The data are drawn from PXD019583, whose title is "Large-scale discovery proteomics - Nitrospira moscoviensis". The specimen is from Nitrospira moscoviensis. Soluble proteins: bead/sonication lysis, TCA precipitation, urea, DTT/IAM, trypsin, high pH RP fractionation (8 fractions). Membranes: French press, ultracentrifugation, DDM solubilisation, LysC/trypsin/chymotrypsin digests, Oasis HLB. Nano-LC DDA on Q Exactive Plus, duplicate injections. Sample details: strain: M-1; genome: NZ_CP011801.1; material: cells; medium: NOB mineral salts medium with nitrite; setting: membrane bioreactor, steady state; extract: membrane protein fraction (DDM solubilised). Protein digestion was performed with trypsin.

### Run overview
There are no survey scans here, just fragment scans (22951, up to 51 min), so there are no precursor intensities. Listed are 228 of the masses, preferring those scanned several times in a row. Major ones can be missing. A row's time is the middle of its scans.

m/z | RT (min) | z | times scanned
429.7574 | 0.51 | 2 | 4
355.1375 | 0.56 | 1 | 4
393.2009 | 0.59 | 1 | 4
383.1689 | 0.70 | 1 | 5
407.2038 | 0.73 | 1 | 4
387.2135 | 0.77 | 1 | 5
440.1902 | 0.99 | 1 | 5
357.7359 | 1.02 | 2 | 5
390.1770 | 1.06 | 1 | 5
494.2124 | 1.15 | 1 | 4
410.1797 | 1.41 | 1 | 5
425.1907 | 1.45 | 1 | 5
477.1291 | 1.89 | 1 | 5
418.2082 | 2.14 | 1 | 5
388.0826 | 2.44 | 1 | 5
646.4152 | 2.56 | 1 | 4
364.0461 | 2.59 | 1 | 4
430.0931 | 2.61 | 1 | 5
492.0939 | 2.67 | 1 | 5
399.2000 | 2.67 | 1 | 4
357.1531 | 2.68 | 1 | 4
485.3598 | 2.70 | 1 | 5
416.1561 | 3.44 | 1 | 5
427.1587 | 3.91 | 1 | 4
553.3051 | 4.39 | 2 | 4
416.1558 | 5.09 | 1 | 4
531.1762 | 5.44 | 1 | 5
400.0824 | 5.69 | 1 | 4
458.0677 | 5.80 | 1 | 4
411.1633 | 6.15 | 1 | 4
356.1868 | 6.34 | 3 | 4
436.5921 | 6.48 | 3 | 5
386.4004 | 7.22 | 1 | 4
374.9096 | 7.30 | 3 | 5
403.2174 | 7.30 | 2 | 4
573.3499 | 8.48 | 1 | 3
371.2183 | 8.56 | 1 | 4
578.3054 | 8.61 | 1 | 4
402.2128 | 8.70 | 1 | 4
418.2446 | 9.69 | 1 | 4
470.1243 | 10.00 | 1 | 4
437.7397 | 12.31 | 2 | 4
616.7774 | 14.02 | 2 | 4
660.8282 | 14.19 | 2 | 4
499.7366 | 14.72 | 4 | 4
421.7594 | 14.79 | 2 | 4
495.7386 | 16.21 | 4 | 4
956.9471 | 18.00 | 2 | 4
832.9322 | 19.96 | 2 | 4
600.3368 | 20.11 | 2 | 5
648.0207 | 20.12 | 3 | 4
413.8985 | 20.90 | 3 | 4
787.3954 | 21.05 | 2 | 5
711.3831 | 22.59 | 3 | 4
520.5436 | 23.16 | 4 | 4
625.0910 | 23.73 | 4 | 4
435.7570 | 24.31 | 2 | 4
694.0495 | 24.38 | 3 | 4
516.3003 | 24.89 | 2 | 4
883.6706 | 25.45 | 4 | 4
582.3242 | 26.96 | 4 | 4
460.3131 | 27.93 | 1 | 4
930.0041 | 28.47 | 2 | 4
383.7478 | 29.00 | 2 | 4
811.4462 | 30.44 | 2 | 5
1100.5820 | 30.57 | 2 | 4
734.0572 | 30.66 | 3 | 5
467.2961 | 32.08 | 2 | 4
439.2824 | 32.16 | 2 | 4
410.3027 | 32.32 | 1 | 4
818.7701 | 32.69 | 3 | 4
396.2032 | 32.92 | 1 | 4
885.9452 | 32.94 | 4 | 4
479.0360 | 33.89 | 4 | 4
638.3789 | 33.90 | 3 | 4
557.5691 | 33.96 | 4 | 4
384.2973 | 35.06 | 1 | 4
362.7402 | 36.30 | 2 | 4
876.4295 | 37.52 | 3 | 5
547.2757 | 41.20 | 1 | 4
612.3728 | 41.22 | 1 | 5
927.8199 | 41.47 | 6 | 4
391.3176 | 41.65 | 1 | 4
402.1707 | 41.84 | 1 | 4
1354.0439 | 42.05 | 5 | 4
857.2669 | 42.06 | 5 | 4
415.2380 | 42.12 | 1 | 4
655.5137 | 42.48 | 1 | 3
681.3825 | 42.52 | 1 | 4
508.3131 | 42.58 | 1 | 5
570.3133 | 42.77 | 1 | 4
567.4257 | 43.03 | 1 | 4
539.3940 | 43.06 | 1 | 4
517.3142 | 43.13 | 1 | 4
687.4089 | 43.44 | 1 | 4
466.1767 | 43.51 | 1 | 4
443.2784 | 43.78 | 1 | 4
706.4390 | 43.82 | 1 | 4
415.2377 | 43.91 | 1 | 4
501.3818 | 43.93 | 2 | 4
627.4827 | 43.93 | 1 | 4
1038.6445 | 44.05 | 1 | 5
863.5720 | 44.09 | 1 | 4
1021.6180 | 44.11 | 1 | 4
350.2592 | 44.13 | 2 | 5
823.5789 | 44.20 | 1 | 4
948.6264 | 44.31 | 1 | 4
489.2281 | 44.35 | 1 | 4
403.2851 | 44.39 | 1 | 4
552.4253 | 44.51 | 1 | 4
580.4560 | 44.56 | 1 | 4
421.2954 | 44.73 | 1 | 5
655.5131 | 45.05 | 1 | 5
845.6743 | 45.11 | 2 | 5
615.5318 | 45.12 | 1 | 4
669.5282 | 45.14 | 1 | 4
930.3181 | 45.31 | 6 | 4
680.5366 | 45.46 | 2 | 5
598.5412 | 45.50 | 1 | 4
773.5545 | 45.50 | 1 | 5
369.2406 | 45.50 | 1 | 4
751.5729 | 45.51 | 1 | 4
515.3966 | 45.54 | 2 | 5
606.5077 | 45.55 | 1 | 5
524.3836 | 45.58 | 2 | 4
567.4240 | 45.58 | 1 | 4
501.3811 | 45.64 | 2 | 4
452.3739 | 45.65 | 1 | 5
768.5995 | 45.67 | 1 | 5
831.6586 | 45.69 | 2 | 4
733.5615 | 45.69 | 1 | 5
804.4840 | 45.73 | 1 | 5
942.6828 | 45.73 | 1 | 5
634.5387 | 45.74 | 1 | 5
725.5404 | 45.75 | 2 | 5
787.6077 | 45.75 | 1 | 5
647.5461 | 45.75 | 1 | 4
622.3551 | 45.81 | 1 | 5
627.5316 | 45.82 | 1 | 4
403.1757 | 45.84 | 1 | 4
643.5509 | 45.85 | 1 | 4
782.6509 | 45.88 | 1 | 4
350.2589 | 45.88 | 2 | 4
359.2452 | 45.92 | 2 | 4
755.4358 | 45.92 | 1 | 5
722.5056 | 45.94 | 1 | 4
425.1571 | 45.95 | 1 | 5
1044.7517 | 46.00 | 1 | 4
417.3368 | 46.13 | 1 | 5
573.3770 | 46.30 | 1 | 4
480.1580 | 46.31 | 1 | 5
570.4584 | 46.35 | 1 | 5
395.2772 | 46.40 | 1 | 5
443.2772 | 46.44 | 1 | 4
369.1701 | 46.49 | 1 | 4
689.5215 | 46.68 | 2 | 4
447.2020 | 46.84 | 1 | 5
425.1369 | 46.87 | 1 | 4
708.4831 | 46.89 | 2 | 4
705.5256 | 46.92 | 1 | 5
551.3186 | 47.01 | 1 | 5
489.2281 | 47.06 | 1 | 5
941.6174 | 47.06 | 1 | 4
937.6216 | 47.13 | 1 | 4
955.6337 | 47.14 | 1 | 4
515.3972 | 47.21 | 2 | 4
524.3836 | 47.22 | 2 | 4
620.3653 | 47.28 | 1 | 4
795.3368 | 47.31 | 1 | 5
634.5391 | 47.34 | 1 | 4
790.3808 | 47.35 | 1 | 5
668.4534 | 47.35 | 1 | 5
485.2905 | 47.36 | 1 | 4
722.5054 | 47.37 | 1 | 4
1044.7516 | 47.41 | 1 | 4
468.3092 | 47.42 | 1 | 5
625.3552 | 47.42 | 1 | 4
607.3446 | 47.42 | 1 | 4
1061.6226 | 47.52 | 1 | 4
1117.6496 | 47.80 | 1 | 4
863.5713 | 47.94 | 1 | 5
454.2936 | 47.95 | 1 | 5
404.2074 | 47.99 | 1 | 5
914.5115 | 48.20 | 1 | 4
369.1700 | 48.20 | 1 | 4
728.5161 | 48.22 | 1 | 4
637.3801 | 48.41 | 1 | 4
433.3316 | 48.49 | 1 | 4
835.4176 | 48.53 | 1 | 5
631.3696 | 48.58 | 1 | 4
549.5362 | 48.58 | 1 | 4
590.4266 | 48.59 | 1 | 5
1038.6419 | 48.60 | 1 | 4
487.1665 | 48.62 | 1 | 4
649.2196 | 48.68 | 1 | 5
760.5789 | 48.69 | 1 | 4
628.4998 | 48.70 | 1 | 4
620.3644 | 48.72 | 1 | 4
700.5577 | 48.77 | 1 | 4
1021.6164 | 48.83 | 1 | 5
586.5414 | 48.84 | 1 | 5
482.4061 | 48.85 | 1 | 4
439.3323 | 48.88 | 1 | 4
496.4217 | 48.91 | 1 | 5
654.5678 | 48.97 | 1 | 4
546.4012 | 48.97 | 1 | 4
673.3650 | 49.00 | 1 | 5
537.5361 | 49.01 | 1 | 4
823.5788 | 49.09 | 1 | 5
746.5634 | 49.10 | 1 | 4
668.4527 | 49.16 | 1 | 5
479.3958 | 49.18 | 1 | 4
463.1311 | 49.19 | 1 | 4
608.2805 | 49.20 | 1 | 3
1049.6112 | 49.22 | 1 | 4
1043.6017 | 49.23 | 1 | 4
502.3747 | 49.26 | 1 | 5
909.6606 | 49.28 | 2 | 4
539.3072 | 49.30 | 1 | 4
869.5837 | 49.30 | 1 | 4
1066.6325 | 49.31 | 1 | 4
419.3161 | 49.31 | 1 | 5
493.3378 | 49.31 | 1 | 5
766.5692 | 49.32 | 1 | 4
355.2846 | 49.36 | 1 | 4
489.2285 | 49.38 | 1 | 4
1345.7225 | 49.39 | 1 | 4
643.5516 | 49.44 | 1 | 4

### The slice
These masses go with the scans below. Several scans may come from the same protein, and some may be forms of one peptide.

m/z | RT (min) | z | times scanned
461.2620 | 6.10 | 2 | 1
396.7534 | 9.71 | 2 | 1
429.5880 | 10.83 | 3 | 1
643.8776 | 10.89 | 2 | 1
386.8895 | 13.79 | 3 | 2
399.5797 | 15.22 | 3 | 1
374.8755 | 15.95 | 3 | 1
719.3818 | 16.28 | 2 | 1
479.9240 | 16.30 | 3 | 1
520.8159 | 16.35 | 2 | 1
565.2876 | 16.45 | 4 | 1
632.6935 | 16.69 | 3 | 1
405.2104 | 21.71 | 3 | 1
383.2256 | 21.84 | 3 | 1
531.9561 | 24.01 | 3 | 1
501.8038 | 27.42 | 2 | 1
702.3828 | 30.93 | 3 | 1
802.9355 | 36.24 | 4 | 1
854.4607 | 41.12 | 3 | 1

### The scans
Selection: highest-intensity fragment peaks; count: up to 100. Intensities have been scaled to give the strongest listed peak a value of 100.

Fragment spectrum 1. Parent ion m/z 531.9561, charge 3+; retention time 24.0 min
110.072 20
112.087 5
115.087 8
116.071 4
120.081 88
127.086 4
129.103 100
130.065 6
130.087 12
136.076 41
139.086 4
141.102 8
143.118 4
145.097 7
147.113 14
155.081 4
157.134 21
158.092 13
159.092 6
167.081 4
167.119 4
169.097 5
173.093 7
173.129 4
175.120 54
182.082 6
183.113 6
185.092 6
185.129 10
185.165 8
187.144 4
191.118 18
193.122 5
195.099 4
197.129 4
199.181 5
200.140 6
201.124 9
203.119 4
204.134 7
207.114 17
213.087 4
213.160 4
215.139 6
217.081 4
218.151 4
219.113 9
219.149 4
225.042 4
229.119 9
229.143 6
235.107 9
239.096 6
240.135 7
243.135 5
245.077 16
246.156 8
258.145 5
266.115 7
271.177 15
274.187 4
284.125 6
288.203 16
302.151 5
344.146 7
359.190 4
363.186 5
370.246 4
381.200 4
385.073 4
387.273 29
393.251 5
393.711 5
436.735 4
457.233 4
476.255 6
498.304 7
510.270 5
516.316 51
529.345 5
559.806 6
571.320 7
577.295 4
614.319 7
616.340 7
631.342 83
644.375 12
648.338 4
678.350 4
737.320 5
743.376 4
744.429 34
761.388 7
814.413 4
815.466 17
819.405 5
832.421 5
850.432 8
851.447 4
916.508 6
Labelled peaks:
* 112.09 = imm(R-NH3)
* 120.08 = imm(F)
* 145.10 = TA-CO internal
* 155.08 = TA-H2O internal
* 157.13 = AL-CO internal
* 158.09 = y1-NH3
* 173.09 = TA internal
* 175.12 = y1
* 185.13 = AL internal
* 185.17 = VL-CO internal
* 191.12 = a2
* 200.14 = AK internal
* 201.12 = LD-CO internal
* 213.16 = VL internal
* 217.08 = DE-CO internal
* 219.11 = b2
* 229.12 = LD internal
* 240.14 = KE-H2O internal
* 245.08 = DE internal
* 258.15 = KE internal
* 271.18 = y2-NH3
* 288.20 = y2
* 344.15 = DEV internal
* 370.25 = y3-NH3
* 381.20 = b7-H2O++
* 387.27 = y3
* 457.23 = LDEV internal
* 476.26 = b4
* 498.30 = y4-H2O
* 516.32 = y4
* 559.81 = y10++
* 577.30 = b5
* 614.32 = y5-NH3
* 631.34 = y5
* 678.35 = b6
* 744.43 = y6
* 761.39 = b7-H2O
* 815.47 = y7
* 832.42 = b8-H2O
* 850.43 = b8
* 916.51 = y8
Peptide candidates:
1. FAKETTTALDEVLR	99%
Protein: DNA-directed RNA polymerase subunit omega (rpoZ, A0A0K2GC18)

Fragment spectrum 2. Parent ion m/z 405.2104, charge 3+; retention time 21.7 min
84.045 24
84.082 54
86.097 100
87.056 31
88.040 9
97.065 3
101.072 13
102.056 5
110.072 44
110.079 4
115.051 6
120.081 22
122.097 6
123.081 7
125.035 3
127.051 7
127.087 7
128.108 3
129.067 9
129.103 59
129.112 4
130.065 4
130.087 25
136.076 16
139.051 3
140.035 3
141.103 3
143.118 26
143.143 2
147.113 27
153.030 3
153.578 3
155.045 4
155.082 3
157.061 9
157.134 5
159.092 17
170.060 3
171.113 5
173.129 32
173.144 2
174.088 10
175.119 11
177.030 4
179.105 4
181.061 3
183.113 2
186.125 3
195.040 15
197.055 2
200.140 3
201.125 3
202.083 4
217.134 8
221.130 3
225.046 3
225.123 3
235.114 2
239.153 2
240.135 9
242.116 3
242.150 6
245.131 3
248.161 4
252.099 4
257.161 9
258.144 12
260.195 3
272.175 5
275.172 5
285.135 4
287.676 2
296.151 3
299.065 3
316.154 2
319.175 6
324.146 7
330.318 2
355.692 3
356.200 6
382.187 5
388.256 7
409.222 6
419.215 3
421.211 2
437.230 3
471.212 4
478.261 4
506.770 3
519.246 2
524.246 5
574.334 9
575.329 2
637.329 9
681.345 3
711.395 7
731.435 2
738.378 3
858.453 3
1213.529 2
Labelled peaks:
* 84.05 = imm(Q-NH3)
* 84.08 = imm(K-NH3)
* 86.10 = imm(L/I)
* 87.06 = a1
* 101.07 = imm(Q)
* 110.07 = imm(H)
* 120.08 = imm(F)
* 129.10 = y1-H2O
* 130.09 = y1-NH3
* 147.11 = y1
* 159.09 = imm(W)
* 174.09 = a2
* 202.08 = b2
* 257.16 = y2-H2O
* 258.14 = y2-NH3
* 275.17 = y2
* 319.18 = y7+++
* 356.20 = y5++
* 382.19 = PFH internal
* 388.26 = y3
* 437.23 = HWL internal
* 471.21 = FHW internal
* 478.26 = y7++
* 506.77 = y8++
* 574.33 = y4
* 711.40 = y5
Peptide candidates:
1. NSGPFHWLQK	99%
Protein: Rieske iron-sulfur protein (NITMOv2_4519, A0A0K2GIW0)

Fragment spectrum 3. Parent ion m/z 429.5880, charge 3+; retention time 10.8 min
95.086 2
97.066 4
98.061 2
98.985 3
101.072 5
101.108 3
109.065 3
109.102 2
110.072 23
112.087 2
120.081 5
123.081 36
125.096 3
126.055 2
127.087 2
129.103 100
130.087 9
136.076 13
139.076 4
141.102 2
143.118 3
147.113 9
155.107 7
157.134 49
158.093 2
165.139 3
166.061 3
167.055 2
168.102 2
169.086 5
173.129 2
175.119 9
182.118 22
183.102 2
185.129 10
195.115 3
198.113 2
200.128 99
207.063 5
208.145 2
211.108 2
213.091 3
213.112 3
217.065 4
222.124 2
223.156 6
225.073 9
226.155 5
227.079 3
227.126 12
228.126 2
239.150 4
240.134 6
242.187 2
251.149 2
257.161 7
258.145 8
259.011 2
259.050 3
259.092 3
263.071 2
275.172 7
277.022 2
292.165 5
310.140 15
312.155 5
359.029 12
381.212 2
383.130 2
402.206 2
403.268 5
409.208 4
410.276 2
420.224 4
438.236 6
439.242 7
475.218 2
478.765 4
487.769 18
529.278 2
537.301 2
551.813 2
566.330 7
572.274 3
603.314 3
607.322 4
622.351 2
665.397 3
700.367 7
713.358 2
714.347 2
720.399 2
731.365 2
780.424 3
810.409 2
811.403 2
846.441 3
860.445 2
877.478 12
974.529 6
Labelled peaks:
* 101.07 = imm(Q)
* 101.11 = imm(K)
* 129.10 = y1-H2O
* 130.09 = y1-NH3
* 136.08 = imm(Y)
* 147.11 = y1
* 157.13 = a2
* 185.13 = b2
* 257.16 = y2-H2O
* 258.15 = y2-NH3
* 275.17 = y2
* 310.14 = PPD internal
* 312.16 = PDV internal
* 403.27 = y3
* 409.21 = PPDV internal
* 410.28 = b4
* 420.22 = YKQ internal
* 438.24 = KPPD internal
* 439.24 = y7++
* 475.22 = PDVY internal
* 478.77 = y8-H2O++
* 487.77 = y8++
* 551.81 = y9++
* 566.33 = y4
* 572.27 = PPDVY internal
* 603.31 = PDVYK internal
* 622.35 = b6
* 665.40 = y5
* 700.37 = PPDVYK internal
* 780.42 = y6
* 860.45 = y7-NH3
* 877.48 = y7
* 974.53 = y8
Peptide candidates:
1. AIKPPDVYKQK	99%
Protein: Large ribosomal subunit protein uL6 (rplF, A0A0K2G9V7)

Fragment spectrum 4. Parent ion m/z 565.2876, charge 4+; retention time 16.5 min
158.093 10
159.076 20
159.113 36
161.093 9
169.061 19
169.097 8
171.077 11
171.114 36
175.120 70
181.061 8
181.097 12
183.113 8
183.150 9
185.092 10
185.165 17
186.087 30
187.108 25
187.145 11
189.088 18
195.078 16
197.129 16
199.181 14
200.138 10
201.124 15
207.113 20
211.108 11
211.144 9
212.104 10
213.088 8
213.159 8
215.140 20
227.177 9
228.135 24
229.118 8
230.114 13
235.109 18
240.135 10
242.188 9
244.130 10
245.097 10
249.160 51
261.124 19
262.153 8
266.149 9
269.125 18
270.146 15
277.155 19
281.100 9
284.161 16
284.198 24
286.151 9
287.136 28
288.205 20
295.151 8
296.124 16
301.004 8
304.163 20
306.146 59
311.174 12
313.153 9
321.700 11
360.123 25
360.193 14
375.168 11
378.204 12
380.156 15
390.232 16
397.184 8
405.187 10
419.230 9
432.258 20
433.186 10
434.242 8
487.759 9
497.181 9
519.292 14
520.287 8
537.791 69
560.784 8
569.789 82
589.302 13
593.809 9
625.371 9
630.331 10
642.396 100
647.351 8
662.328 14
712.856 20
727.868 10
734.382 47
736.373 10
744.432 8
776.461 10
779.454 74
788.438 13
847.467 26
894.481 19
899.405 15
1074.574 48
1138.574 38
Labelled peaks:
* 158.09 = y1-NH3
* 175.12 = y1
* 286.15 = y2-H2O
* 287.14 = y2-NH3
* 304.16 = y2
* 306.15 = b3
* 321.70 = y5++
* 360.12 = PM[Oxidation]D internal
* 360.19 = YLT-H2O internal
* 378.20 = YLT internal
* 390.23 = y6++
* 419.23 = b4
* 432.26 = y3
* 497.18 = PM[Oxidation]DH internal
* 537.79 = y9-CH4SO++
* 560.78 = p-H2O++++
* 569.79 = y9++
* 589.30 = b6-H2O
* 625.37 = y5-NH3
* 630.33 = y11-CH4SO++
* 642.40 = y5
* 662.33 = y11++
* 712.86 = y12++
* 779.45 = y6
* 894.48 = y7
* 1074.57 = y9-CH4SO
* 1138.57 = y9
Peptide candidates:
1. AAYLTSVQTGQPM[Oxidation]DHPLKER	99%
Protein: Rieske iron-sulfur protein (NITMOv2_4519, A0A0K2GIW0)

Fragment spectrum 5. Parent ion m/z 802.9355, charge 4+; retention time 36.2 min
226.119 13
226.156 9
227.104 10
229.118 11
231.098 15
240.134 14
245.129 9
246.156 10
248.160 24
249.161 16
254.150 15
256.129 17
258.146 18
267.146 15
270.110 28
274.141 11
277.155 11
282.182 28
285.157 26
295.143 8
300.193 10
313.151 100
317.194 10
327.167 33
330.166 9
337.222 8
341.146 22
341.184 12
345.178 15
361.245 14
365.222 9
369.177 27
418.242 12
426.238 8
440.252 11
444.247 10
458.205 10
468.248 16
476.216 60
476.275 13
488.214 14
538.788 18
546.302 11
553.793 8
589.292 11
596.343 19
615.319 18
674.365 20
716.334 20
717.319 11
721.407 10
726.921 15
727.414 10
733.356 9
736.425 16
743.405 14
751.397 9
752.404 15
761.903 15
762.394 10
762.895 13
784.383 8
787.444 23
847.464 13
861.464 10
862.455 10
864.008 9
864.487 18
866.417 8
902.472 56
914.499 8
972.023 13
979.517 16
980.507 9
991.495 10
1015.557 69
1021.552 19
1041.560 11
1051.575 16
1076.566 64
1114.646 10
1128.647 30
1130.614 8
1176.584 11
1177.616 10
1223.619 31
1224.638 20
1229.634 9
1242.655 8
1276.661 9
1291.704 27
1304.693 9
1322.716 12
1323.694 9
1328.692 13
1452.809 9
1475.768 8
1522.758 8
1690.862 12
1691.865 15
Labelled peaks:
* 248.16 = y2
* 282.18 = b3-H2O
* 300.19 = b3
* 361.25 = y3
* 476.28 = y4
* 538.79 = y9++
* 736.43 = y6
* 743.41 = b22+++
* 847.46 = y7-NH3
* 864.49 = y7
* 979.52 = y8
* 1041.56 = b11-H2O
* 1076.57 = y9
* 1223.62 = y10
* 1304.69 = y11-H2O
* 1322.72 = y11
* 1690.86 = y15
* 1691.87 = y15 isotope
Peptide candidates:
1. VISVSAVGSMKESIKPGDVVFPDQFIDLTK picked at isotope +2	90%
Protein: S-methyl-5'-thioadenosine phosphorylase (mtnP, A0A0K2GHH8)

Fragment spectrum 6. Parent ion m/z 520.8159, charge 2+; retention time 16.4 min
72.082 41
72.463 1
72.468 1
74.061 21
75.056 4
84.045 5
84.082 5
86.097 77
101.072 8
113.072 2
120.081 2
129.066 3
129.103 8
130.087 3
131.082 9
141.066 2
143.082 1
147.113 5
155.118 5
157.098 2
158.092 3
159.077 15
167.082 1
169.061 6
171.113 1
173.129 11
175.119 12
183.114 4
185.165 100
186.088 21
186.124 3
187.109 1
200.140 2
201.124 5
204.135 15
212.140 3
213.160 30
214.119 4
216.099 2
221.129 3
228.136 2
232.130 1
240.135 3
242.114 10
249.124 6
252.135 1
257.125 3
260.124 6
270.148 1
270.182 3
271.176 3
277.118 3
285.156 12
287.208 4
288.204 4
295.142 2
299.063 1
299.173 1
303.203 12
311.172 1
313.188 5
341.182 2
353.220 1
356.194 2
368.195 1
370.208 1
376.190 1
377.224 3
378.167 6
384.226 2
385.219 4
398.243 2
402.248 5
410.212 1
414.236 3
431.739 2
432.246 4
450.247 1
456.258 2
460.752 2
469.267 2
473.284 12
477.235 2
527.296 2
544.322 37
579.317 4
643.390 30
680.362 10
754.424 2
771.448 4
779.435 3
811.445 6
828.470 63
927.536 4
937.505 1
Labelled peaks:
* 72.08 = imm(V)
* 84.05 = imm(Q-NH3)
* 86.10 = imm(L/I)
* 101.07 = imm(Q)
* 129.10 = VG-CO internal
* 143.08 = AA internal
* 157.10 = VG internal
* 158.09 = y1-NH3
* 171.11 = VA internal
* 175.12 = y1
* 185.17 = a2
* 186.09 = GQ internal
* 200.14 = QV-CO internal
* 213.16 = b2
* 228.14 = QV internal
* 257.13 = AAN internal
* 270.18 = b3
* 271.18 = y2-NH3
* 285.16 = VGQ internal
* 288.20 = y2
* 299.17 = QVA internal
* 356.19 = GQVA internal
* 370.21 = QVAA internal
* 384.23 = VGQV internal
* 385.22 = y3-NH3
* 398.24 = b4
* 402.25 = y3
* 456.26 = y4-NH3
* 473.28 = y4
* 527.30 = y5-NH3
* 544.32 = y5
* 643.39 = y6
* 754.42 = y7-NH3
* 771.45 = y7
* 811.45 = y8-NH3
* 828.47 = y8
* 927.54 = y9
Peptide candidates:
1. LVGQVAANLR	99%
Protein: Large ribosomal subunit protein uL6 (rplF, A0A0K2G9V7)
Apparently also in the isolation window: TGTVTFEVGK, 2+, precursor 519.78. Ions: y1 147.11, b2 159.08, y2 204.14, b3 260.12, y3 303.20, y4 432.25, y5 579.32, y6 680.36, y7 779.44, y9 937.51

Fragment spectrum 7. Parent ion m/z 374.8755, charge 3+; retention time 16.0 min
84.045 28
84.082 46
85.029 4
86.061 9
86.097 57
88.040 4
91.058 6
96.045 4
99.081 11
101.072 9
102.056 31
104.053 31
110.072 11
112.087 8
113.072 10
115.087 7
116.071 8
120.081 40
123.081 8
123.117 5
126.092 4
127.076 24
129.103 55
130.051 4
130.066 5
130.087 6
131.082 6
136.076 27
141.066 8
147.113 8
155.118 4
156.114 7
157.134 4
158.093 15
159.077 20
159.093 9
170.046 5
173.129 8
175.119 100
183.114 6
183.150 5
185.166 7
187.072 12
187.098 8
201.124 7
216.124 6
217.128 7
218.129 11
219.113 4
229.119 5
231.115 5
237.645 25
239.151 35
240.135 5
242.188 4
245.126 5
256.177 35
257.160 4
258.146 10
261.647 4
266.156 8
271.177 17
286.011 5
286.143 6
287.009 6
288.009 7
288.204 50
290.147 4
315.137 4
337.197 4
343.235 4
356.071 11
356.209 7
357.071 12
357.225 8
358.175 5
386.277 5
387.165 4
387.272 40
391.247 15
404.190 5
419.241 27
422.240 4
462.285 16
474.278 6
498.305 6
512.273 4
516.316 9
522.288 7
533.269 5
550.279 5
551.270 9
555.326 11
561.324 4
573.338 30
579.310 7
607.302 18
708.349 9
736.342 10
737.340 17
Labelled peaks:
* 84.05 = imm(E-H2O)
* 86.10 = imm(L/I)
* 102.06 = imm(E)
* 104.05 = imm(M)
* 112.09 = imm(R-NH3)
* 136.08 = imm(Y)
* 158.09 = y1-NH3
* 159.08 = GE-CO internal
* 175.12 = y1
* 187.07 = GE internal
* 201.12 = EV-CO internal
* 229.12 = EV internal
* 239.15 = b2-NH3
* 256.18 = b2
* 271.18 = y2-NH3
* 288.20 = y2
* 387.27 = y3
* 391.25 = a3
* 419.24 = b3
* 498.31 = y4-H2O
* 512.27 = y8++
* 516.32 = y4
* 522.29 = a4
* 550.28 = b4
* 555.33 = y5-H2O
* 573.34 = y5
* 579.31 = a5
* 607.30 = b5
* 708.35 = a6
* 736.34 = b6
Peptide candidates:
1. VRYMGEVLR	99%
Protein: Large ribosomal subunit protein uL6 (rplF, A0A0K2G9V7)

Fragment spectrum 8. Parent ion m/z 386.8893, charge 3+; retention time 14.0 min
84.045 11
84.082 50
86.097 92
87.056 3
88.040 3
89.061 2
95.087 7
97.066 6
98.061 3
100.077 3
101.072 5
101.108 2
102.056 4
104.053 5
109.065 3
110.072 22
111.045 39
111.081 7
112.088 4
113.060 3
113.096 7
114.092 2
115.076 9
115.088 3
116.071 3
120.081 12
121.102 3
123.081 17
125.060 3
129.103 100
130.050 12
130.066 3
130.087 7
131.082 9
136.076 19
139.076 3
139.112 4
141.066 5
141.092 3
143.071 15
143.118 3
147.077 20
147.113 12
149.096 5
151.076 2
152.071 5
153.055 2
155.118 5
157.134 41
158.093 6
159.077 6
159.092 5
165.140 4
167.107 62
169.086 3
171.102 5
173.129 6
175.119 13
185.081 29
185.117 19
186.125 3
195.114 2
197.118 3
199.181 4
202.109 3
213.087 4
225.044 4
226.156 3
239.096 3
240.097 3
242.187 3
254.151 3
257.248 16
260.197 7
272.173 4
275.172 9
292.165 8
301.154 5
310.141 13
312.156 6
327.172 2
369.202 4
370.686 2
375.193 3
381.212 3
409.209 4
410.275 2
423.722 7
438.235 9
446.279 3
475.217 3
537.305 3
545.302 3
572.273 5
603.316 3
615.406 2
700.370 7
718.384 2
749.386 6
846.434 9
Against scan 3, this peptide measures about 128.10 Da lighter. Shared peaks include that scan's b4. Moved by the same mass: scan 3's y2 to 147.08 (y1 here), y3 to 275.17 (y2 here), y4 to 438.24 (y3 here), y5 to 537.31 (y4 here), y7 to 749.39 (y6 here).
Labelled peaks:
* 84.05 = imm(Q-NH3)
* 84.08 = imm(K-NH3)
* 86.10 = imm(L/I)
* 88.04 = imm(D)
* 101.07 = imm(Q)
* 101.11 = imm(K)
* 130.05 = y1-NH3
* 136.08 = imm(Y)
* 147.08 = y1
* 157.13 = a2
* 275.17 = y2
* 310.14 = PPD internal
* 312.16 = PDV internal
* 375.19 = y6++
* 381.21 = p-NH3+++
* 409.21 = PPDV internal
* 410.28 = b4
* 423.72 = y7++
* 438.24 = y3
* 475.22 = PDVY internal
* 537.31 = y4
* 572.27 = PPDVY internal
* 603.32 = PDVYK internal
* 700.37 = PPDVYK internal
* 749.39 = y6
* 846.43 = y7
Peptide candidates:
1. AIKPPDVYKQ	70%
2. anything else	30%
Protein: Large ribosomal subunit protein uL6 (rplF, A0A0K2G9V7), if the peptide is right

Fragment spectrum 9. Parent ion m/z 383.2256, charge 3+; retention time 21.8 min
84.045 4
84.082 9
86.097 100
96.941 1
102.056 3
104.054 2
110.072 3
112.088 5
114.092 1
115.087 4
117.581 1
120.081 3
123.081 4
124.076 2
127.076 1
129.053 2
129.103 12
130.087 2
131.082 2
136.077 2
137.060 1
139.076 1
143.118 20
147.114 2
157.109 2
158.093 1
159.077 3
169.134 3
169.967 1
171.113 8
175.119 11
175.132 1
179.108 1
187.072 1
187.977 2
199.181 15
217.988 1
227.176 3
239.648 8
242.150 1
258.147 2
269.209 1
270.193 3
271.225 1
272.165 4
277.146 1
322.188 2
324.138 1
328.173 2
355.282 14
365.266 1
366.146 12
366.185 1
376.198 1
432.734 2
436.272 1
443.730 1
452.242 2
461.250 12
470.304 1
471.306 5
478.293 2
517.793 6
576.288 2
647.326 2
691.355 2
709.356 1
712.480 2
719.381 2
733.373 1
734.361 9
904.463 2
Labelled peaks:
* 86.10 = imm(L/I)
* 112.09 = imm(R-NH3)
* 120.08 = imm(F)
* 131.08 = SA-CO internal
* 143.12 = LG-CO internal
* 157.11 = y1-H2O
* 158.09 = y1-NH3
* 159.08 = SA internal
* 171.11 = LG internal
* 175.12 = y1
* 187.07 = AD internal
* 199.18 = a2
* 227.18 = b2
* 239.65 = y3++
* 258.15 = GLS internal
* 322.19 = y2
* 376.20 = y6++
* 452.24 = y8-H2O++
* 461.25 = y8++
* 478.29 = y3
* 517.79 = y9++
* 576.29 = y4-NH3
* 647.33 = y5-NH3
* 733.37 = y6-H2O
* 734.36 = y6-NH3
* 904.46 = y8-NH3
Peptide candidates:
1. ILGLSADRFR	99%
Protein: histidine kinase (NITMOv2_1112, A0A0K2G9B4)

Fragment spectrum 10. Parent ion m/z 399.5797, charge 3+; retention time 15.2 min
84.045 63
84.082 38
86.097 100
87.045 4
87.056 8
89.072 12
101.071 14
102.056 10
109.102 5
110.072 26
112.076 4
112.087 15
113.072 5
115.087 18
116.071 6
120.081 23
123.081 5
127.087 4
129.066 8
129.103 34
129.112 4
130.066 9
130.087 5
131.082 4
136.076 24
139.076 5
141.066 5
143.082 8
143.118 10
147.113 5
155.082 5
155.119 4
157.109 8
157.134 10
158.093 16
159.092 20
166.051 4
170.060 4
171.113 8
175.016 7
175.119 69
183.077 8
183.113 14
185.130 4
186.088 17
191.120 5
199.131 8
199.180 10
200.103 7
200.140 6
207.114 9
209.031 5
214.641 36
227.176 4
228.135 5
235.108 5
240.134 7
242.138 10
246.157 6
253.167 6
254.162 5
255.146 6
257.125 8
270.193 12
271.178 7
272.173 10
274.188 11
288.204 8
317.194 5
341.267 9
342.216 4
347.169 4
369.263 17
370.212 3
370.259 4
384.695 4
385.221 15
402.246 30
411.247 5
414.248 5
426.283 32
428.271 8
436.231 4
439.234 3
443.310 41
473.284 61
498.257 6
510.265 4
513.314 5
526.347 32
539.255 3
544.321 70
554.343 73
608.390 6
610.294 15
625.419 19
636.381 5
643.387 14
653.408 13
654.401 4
Relative to scan 6, the neutral mass is about 156.10 Da heavier. The peaks in common include scan 6's y1, y2, y3, y4, y5 and y6. Shifted by that mass: that scan's b2 to 369.26 (b3 here), b3 to 426.28 (b4 here), b4 to 554.34 (b5 here).
Labelled peaks:
* 84.05 = imm(Q-NH3)
* 86.10 = imm(L/I)
* 87.06 = imm(N)
* 101.07 = imm(Q)
* 112.09 = imm(R-NH3)
* 115.09 = AA-CO internal
* 127.09 = b2-NH3++
* 129.11 = a1
* 143.08 = AA internal
* 143.12 = VA-CO internal
* 157.11 = y1-H2O
* 158.09 = y1-NH3
* 171.11 = VA internal
* 175.12 = y1
* 186.09 = GQ internal
* 200.14 = QV-CO internal
* 228.14 = QV internal
* 253.17 = b2-NH3
* 257.13 = AAN internal
* 270.19 = b2
* 271.18 = y2-NH3
* 288.20 = y2
* 341.27 = a3
* 369.26 = b3
* 370.21 = QVAA internal
* 385.22 = y3-NH3
* 402.25 = y3
* 426.28 = b4
* 473.28 = y4
* 526.35 = a5
* 544.32 = y5
* 554.34 = b5
* 625.42 = a6
* 636.38 = b6-NH3
* 643.39 = y6
* 653.41 = b6
Peptide candidates:
1. RLVGQVAANLR	99%
Protein: Large ribosomal subunit protein uL6 (rplF, A0A0K2G9V7)

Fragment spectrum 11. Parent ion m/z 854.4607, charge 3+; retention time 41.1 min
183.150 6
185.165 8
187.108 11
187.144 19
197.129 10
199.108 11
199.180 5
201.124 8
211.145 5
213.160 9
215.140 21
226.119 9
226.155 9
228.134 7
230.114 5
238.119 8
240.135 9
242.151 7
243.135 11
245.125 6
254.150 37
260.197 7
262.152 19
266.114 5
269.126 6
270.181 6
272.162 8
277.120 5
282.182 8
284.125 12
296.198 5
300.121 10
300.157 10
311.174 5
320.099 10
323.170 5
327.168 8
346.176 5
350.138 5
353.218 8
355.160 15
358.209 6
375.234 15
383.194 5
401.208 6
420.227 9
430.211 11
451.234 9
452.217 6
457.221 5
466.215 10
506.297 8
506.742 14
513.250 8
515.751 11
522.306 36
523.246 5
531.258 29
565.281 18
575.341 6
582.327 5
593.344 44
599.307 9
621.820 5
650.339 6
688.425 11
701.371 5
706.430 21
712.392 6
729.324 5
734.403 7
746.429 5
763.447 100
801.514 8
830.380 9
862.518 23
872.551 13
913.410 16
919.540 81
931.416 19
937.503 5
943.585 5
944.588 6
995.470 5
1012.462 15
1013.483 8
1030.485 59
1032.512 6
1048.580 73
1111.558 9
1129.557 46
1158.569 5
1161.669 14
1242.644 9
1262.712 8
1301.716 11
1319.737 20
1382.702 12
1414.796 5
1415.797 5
Labelled peaks:
* 185.17 = VL-CO internal
* 187.14 = TL-CO internal
* 197.13 = TL-H2O internal
* 199.11 = b2
* 201.12 = TV internal
* 213.16 = VL internal
* 215.14 = TL internal
* 226.12 = QP internal
* 242.15 = GIA internal
* 243.14 = LE internal
* 245.13 = y2-NH3
* 254.15 = LGT-H2O internal
* 262.15 = y2
* 270.18 = VLG internal
* 272.16 = LGT internal
* 300.12 = PSD internal
* 300.16 = LEG internal
* 346.18 = b3
* 358.21 = y3-NH3
* 375.23 = y3
* 401.21 = GTLE internal
* 430.21 = PFGQ internal
* 513.25 = b5-H2O
* 522.31 = y4
* 531.26 = b5
* 593.34 = y5
* 599.31 = PSDTVV internal
* 688.43 = y6-H2O
* 706.43 = y6
* 746.43 = y7-NH3
* 763.45 = y7
* 830.38 = b8
* 862.52 = y8
* 913.41 = b9-H2O
* 919.54 = y9
* 931.42 = b9
* 1030.49 = b10
* 1048.58 = y10
* 1111.56 = b11-H2O
* 1129.56 = b11
* 1161.67 = y11
* 1242.64 = b12
* 1262.71 = y12
* 1301.72 = y13-H2O
* 1319.74 = y13
* 1382.70 = b14-H2O
* 1414.80 = y14-H2O
* 1415.80 = y14-NH3
Peptide candidates:
1. TPFGQPSDTVVLGTLEGVGIAFLSR	99%
Protein: S-methyl-5'-thioadenosine phosphorylase (mtnP, A0A0K2GHH8)

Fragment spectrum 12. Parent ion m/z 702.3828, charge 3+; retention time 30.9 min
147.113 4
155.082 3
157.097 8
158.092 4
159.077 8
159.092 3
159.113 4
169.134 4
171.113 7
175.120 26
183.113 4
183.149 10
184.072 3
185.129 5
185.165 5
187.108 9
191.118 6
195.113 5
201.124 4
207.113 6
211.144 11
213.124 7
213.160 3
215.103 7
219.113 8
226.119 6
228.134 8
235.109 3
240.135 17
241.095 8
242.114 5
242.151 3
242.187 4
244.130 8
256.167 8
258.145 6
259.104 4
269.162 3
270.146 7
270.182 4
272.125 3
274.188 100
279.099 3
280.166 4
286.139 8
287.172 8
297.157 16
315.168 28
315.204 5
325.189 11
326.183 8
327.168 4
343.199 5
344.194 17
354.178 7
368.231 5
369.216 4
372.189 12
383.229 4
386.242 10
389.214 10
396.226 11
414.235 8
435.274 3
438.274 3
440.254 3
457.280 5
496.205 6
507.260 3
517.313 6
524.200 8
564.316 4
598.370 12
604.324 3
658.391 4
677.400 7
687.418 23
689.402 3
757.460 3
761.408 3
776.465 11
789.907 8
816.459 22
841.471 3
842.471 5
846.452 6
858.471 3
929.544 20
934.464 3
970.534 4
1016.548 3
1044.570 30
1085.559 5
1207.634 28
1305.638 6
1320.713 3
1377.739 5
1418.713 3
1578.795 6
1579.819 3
Labelled peaks:
* 157.10 = VG internal
* 158.09 = y1-NH3
* 159.08 = b2
* 159.11 = SV-CO internal
* 171.11 = IG internal
* 175.12 = y1
* 185.17 = VI-CO internal
* 187.11 = SV internal
* 195.11 = y3++
* 213.16 = VI internal
* 215.10 = DV internal
* 228.13 = IGG internal
* 240.14 = b3-H2O
* 242.19 = LK internal
* 244.13 = KD internal
* 256.17 = VGV internal
* 258.15 = b3
* 259.10 = GGSG internal
* 270.18 = GVI internal
* 274.19 = y2
* 279.10 = YD internal
* 287.17 = a4
* 297.16 = b4-H2O
* 315.17 = b4
* 343.20 = KDV internal
* 372.19 = y3-NH3
* 386.24 = a5
* 389.21 = y3
* 396.23 = b5-H2O
* 414.24 = b5
* 517.31 = y4
* 604.32 = y10++
* 687.42 = y6
* 761.41 = y14++
* 789.91 = y15++
* 816.46 = y7
* 846.45 = y16++
* 929.54 = y8
* 1044.57 = y9
* 1207.63 = y10
* 1320.71 = y11
* 1377.74 = y12
* 1418.71 = b15
* 1578.80 = y15
Peptide candidates:
1. ASVGVIGGSGLYDIEGLKDVR	99%
Protein: S-methyl-5'-thioadenosine phosphorylase (mtnP, A0A0K2GHH8)

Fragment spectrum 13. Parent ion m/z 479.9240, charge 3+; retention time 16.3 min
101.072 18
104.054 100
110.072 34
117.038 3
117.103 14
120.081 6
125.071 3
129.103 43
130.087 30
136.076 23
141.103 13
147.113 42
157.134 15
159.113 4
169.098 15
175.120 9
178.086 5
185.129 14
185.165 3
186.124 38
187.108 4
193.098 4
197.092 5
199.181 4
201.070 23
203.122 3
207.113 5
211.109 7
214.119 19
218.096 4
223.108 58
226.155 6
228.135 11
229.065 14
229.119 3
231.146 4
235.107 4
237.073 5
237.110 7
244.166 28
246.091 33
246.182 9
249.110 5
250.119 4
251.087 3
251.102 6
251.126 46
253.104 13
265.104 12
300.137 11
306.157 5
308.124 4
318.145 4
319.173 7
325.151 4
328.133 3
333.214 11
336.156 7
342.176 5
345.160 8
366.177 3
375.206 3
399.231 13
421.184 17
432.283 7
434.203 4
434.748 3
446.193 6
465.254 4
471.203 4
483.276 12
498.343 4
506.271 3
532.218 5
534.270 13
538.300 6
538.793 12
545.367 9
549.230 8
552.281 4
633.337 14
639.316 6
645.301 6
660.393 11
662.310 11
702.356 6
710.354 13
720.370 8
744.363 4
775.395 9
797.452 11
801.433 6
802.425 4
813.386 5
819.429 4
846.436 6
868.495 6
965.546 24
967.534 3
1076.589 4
Labelled peaks:
* 101.07 = imm(Q)
* 104.05 = imm(M)
* 110.07 = imm(H)
* 129.10 = y1-H2O
* 130.09 = y1-NH3
* 147.11 = y1
* 218.10 = a2
* 229.07 = b2-NH3
* 246.09 = b2
* 246.18 = y2
* 306.16 = PAH internal
* 328.13 = b3-NH3
* 333.21 = y3
* 342.18 = NVQ internal
* 345.16 = b3
* 366.18 = HDI internal
* 399.23 = y7++
* 421.18 = PAHD internal
* 432.28 = y4
* 434.75 = y8++
* 483.28 = y9++
* 534.27 = PAHDI internal
* 538.30 = y10-H2O++
* 538.79 = y10-NH3++
* 545.37 = y5
* 633.34 = PAHDIV internal
* 660.39 = y6
* 797.45 = y7
* 868.50 = y8
* 965.55 = y9
Peptide candidates:
1. MNVQPAHDIVSVK	99%
Protein: Rieske iron-sulfur protein (NITMOv2_4519, A0A0K2GIW0)

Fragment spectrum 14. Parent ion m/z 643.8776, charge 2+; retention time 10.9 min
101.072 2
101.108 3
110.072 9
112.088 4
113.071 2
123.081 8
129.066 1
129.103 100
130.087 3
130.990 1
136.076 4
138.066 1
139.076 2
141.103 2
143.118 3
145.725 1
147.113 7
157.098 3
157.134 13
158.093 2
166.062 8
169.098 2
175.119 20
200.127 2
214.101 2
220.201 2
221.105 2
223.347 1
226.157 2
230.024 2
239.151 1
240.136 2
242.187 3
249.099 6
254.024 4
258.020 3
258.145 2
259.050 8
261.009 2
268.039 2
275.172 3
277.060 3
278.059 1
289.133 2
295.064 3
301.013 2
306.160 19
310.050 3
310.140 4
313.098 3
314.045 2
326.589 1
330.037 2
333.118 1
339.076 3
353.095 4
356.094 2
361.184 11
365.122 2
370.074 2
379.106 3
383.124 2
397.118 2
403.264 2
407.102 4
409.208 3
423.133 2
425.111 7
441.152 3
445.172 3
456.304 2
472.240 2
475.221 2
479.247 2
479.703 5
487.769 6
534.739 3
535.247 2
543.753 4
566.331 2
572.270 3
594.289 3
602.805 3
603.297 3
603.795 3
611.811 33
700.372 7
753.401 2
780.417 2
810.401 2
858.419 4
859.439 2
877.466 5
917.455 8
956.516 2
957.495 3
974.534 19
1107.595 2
The same neutral mass as scan 3, at another charge and at about the same time. Shared peaks include scan 3's y1, y2, y3, y4, y6, y7, y8 and y8++.
Labelled peaks:
* 101.07 = imm(Q)
* 101.11 = imm(K)
* 129.10 = y1-H2O
* 130.09 = y1-NH3
* 136.08 = imm(Y)
* 147.11 = y1
* 157.13 = a2
* 258.15 = y2-NH3
* 275.17 = y2
* 403.26 = y3
* 487.77 = y8++
* 566.33 = y4
* 780.42 = y6
* 877.47 = y7
* 956.52 = y8-H2O
* 957.50 = y8-NH3
* 974.53 = y8
Peptide candidates:
1. AIKPPDVYKQK	99%
Protein: Large ribosomal subunit protein uL6 (rplF, A0A0K2G9V7)

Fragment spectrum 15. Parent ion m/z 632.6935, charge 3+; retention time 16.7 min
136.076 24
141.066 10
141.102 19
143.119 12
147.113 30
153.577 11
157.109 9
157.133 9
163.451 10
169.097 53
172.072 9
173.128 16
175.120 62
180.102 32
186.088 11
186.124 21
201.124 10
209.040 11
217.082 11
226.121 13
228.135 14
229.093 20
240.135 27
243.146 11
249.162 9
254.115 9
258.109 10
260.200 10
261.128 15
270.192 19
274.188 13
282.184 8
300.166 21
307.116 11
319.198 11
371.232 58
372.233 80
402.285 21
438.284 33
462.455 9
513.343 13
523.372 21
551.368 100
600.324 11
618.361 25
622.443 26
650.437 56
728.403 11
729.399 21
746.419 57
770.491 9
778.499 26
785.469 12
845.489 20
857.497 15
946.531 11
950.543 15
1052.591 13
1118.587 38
Labelled peaks:
* 141.10 = PA-CO internal
* 157.11 = y1-H2O
* 169.10 = PA internal
* 173.13 = TV-CO internal
* 175.12 = y1
* 186.09 = QG internal
* 201.12 = TV internal
* 217.08 = DT internal
* 228.14 = VQ internal
* 270.19 = b2
* 274.19 = y2
* 282.18 = IPA internal
* 402.29 = y3
* 438.28 = b4
* 523.37 = a5
* 551.37 = b5
* 618.36 = y5
* 622.44 = a6
* 650.44 = b6
* 728.40 = y6-H2O
* 729.40 = y6-NH3
* 746.42 = y6
* 778.50 = b7
* 845.49 = y7
* 946.53 = y8
* 950.54 = b9
* 1118.59 = y10
Peptide candidates:
1. RIPALVQGDTVQTDKVR	99%
Protein: Rieske iron-sulfur protein (NITMOv2_4519, A0A0K2GIW0)

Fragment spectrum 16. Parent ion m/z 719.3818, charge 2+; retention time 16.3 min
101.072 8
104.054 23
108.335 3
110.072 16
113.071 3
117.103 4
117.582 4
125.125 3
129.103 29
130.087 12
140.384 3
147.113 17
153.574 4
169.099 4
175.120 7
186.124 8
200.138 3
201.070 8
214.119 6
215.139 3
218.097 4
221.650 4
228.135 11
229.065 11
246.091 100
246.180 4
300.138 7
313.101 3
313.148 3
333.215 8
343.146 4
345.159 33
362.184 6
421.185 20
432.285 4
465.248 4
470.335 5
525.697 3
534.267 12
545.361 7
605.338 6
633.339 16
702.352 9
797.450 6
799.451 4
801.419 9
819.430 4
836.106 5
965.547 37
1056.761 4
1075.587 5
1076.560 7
Same neutral mass as scan 13, at another charge and at about the same time. Shared peaks include that scan's b3, y1, y2, y3, y4, y5, y7 and y9.
Labelled peaks:
* 101.07 = imm(Q)
* 104.05 = imm(M)
* 110.07 = imm(H)
* 129.10 = y1-H2O
* 130.09 = y1-NH3
* 147.11 = y1
* 169.10 = PA internal
* 186.12 = NV-CO internal
* 200.14 = VQ-CO internal
* 214.12 = NV internal
* 218.10 = a2
* 228.14 = VQ internal
* 229.07 = b2-NH3
* 246.09 = b2
* 246.18 = y2
* 333.22 = y3
* 345.16 = b3
* 421.19 = PAHD internal
* 432.29 = y4
* 465.25 = HDIV internal
* 534.27 = PAHDI internal
* 545.36 = y5
* 633.34 = PAHDIV internal
* 797.45 = y7
* 965.55 = y9
* 1075.59 = y10-H2O
* 1076.56 = y10-NH3
Peptide candidates:
1. MNVQPAHDIVSVK	99%
Protein: Rieske iron-sulfur protein (NITMOv2_4519, A0A0K2GIW0)

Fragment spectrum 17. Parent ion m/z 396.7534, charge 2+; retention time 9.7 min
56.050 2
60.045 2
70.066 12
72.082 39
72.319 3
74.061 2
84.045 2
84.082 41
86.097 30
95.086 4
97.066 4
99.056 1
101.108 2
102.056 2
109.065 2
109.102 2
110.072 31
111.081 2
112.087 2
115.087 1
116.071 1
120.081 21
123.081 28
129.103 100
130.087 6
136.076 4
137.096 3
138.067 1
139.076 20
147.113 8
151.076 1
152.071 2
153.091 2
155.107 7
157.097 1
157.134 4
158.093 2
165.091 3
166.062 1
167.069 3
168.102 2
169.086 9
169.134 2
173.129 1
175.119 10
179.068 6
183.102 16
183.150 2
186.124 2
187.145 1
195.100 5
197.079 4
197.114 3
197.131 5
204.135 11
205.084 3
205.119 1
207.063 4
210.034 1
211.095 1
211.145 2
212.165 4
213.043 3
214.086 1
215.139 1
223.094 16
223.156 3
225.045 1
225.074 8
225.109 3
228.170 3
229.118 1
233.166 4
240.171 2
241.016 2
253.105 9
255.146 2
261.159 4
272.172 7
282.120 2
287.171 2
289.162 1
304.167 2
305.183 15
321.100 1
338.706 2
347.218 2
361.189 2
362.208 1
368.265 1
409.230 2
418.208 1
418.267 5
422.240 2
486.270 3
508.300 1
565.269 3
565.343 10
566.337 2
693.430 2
Labelled peaks:
* 72.08 = imm(V)
* 74.06 = imm(T)
* 84.08 = imm(K-NH3)
* 86.10 = imm(L/I)
* 101.11 = imm(K)
* 120.08 = imm(F)
* 129.10 = y1-H2O
* 130.09 = y1-NH3
* 147.11 = y1
* 186.12 = y2-H2O
* 204.14 = y2
* 211.15 = b2-NH3
* 228.17 = b2
* 287.17 = y3-H2O
* 305.18 = y3
* 338.71 = y6-NH3++
* 347.22 = y6++
* 362.21 = FLT internal
* 418.27 = y4
* 693.43 = y6
Peptide candidates:
1. VKFLTGK	99%
Protein: DNA-directed RNA polymerase subunit omega (rpoZ, A0A0K2GC18)

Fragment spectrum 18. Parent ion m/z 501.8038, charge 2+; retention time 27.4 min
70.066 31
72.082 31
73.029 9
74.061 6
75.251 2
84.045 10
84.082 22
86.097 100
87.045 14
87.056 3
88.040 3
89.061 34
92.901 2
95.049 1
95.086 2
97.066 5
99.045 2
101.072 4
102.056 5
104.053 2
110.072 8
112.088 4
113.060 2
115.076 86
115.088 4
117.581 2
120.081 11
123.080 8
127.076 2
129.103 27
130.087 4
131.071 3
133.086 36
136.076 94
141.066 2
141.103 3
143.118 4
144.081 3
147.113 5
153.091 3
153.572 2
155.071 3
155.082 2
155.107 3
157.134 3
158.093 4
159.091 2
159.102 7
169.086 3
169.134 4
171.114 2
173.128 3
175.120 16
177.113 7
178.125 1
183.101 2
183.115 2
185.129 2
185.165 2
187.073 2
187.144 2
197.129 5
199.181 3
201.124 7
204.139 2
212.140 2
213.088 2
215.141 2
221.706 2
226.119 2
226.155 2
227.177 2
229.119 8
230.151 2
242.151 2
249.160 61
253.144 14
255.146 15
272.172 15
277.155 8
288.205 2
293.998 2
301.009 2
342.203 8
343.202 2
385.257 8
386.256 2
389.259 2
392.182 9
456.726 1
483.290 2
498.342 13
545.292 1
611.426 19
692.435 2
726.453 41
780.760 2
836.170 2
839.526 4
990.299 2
Labelled peaks:
* 70.07 = imm(P)
* 86.10 = imm(L/I)
* 88.04 = imm(D)
* 112.09 = imm(R-NH3)
* 136.08 = imm(Y)
* 158.09 = y1-NH3
* 175.12 = y1
* 199.18 = LI-CO internal
* 201.12 = ID-CO internal
* 227.18 = LI internal
* 229.12 = ID internal
* 249.16 = a2
* 255.15 = y2-NH3
* 272.17 = y2
* 277.16 = b2
* 342.20 = IDL internal
* 385.26 = y3
* 392.18 = b3
* 498.34 = y4
* 611.43 = y5
* 726.45 = y6
Peptide candidates:
1. YIDLIIPR	99%
Protein: Gamma-glutamyl phosphate reductase (proA, A0A0K2GFW8)

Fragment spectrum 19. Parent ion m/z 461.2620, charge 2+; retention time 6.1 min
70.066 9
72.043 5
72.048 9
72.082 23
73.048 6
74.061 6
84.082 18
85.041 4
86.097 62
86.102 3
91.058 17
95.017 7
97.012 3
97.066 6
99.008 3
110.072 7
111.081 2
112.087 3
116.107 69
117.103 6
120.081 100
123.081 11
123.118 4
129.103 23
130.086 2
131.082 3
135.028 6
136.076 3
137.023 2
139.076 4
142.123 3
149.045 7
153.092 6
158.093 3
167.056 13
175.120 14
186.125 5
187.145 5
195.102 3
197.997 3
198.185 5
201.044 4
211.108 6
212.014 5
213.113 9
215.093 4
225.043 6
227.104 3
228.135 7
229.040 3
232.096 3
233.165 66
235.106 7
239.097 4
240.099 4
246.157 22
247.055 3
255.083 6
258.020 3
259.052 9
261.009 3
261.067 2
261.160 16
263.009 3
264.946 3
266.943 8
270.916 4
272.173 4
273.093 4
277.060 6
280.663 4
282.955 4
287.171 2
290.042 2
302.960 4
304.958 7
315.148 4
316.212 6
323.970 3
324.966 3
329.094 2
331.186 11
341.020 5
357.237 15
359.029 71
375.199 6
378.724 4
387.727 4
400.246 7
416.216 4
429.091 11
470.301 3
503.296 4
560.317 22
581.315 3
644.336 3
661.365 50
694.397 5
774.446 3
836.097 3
Labelled peaks:
* 74.06 = imm(T)
* 84.08 = imm(K-NH3)
* 86.10 = imm(L/I)
* 112.09 = imm(R-NH3)
* 120.08 = imm(F)
* 158.09 = y1-NH3
* 175.12 = y1
* 233.17 = a2
* 246.16 = y2
* 261.16 = b2
* 280.66 = y5++
* 287.17 = TGK internal
* 331.19 = y6++
* 375.20 = y3
* 378.72 = y7-H2O++
* 387.73 = y7++
* 416.22 = TGKE internal
* 503.30 = y4
* 560.32 = y5
* 644.34 = y6-NH3
* 661.37 = y6
* 774.45 = y7
Peptide candidates:
1. FLTGKEAR	99%
Protein: DNA-directed RNA polymerase subunit omega (rpoZ, A0A0K2GC18)

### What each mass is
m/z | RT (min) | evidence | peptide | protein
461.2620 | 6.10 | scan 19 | FLTGKEAR | rpoZ
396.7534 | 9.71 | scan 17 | VKFLTGK | rpoZ
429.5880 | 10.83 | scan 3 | AIKPPDVYKQK | rplF
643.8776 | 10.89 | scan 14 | AIKPPDVYKQK | rplF
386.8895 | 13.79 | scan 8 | AIKPPDVYKQ (uncertain) | rplF, if the peptide is right
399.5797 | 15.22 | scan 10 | RLVGQVAANLR | rplF
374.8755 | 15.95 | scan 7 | VRYMGEVLR | rplF
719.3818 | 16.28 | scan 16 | MNVQPAHDIVSVK | Rieske iron-sulfur protein (A0A0K2GIW0)
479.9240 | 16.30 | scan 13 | MNVQPAHDIVSVK | Rieske iron-sulfur protein (A0A0K2GIW0)
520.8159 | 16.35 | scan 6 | LVGQVAANLR | rplF
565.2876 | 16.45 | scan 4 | AAYLTSVQTGQPM[Oxidation]DHPLKER | Rieske iron-sulfur protein (A0A0K2GIW0)
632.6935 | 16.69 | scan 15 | RIPALVQGDTVQTDKVR | Rieske iron-sulfur protein (A0A0K2GIW0)
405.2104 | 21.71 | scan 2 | NSGPFHWLQK | Rieske iron-sulfur protein (A0A0K2GIW0)
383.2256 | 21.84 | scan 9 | ILGLSADRFR | histidine kinase (A0A0K2G9B4)
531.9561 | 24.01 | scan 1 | FAKETTTALDEVLR | rpoZ
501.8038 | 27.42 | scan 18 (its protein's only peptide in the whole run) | YIDLIIPR | proA (rests on one peptide)
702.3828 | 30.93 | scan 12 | ASVGVIGGSGLYDIEGLKDVR | mtnP
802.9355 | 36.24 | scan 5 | VISVSAVGSMKESIKPGDVVFPDQFIDLTK picked at isotope +2 | mtnP
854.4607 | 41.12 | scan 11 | TPFGQPSDTVVLGTLEGVGIAFLSR | mtnP

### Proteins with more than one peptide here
- Scans 1, 17 and 19: 3 peptides of DNA-directed RNA polymerase subunit omega (rpoZ, A0A0K2GC18). These scans cover residues 45-58 and 61-70 of its 121 residues.
- Scans 2, 4, 13, 15 and 16: 4 peptides of Rieske iron-sulfur protein (NITMOv2_4519, A0A0K2GIW0). These scans cover residues 1-13, 96-112, 215-224 and 334-353 of its 360 residues.
- Scans 3, 6, 7, 10 and 14: 4 peptides of Large ribosomal subunit protein uL6 (rplF, A0A0K2G9V7). These scans cover residues 139-160 and 162-170 of its 178 residues. Scan 8 may belong here too.
- Scans 5, 11 and 12: 3 peptides of S-methyl-5'-thioadenosine phosphorylase (mtnP, A0A0K2GHH8). These scans cover residues 10-30, 36-60 and 89-118 of its 299 residues.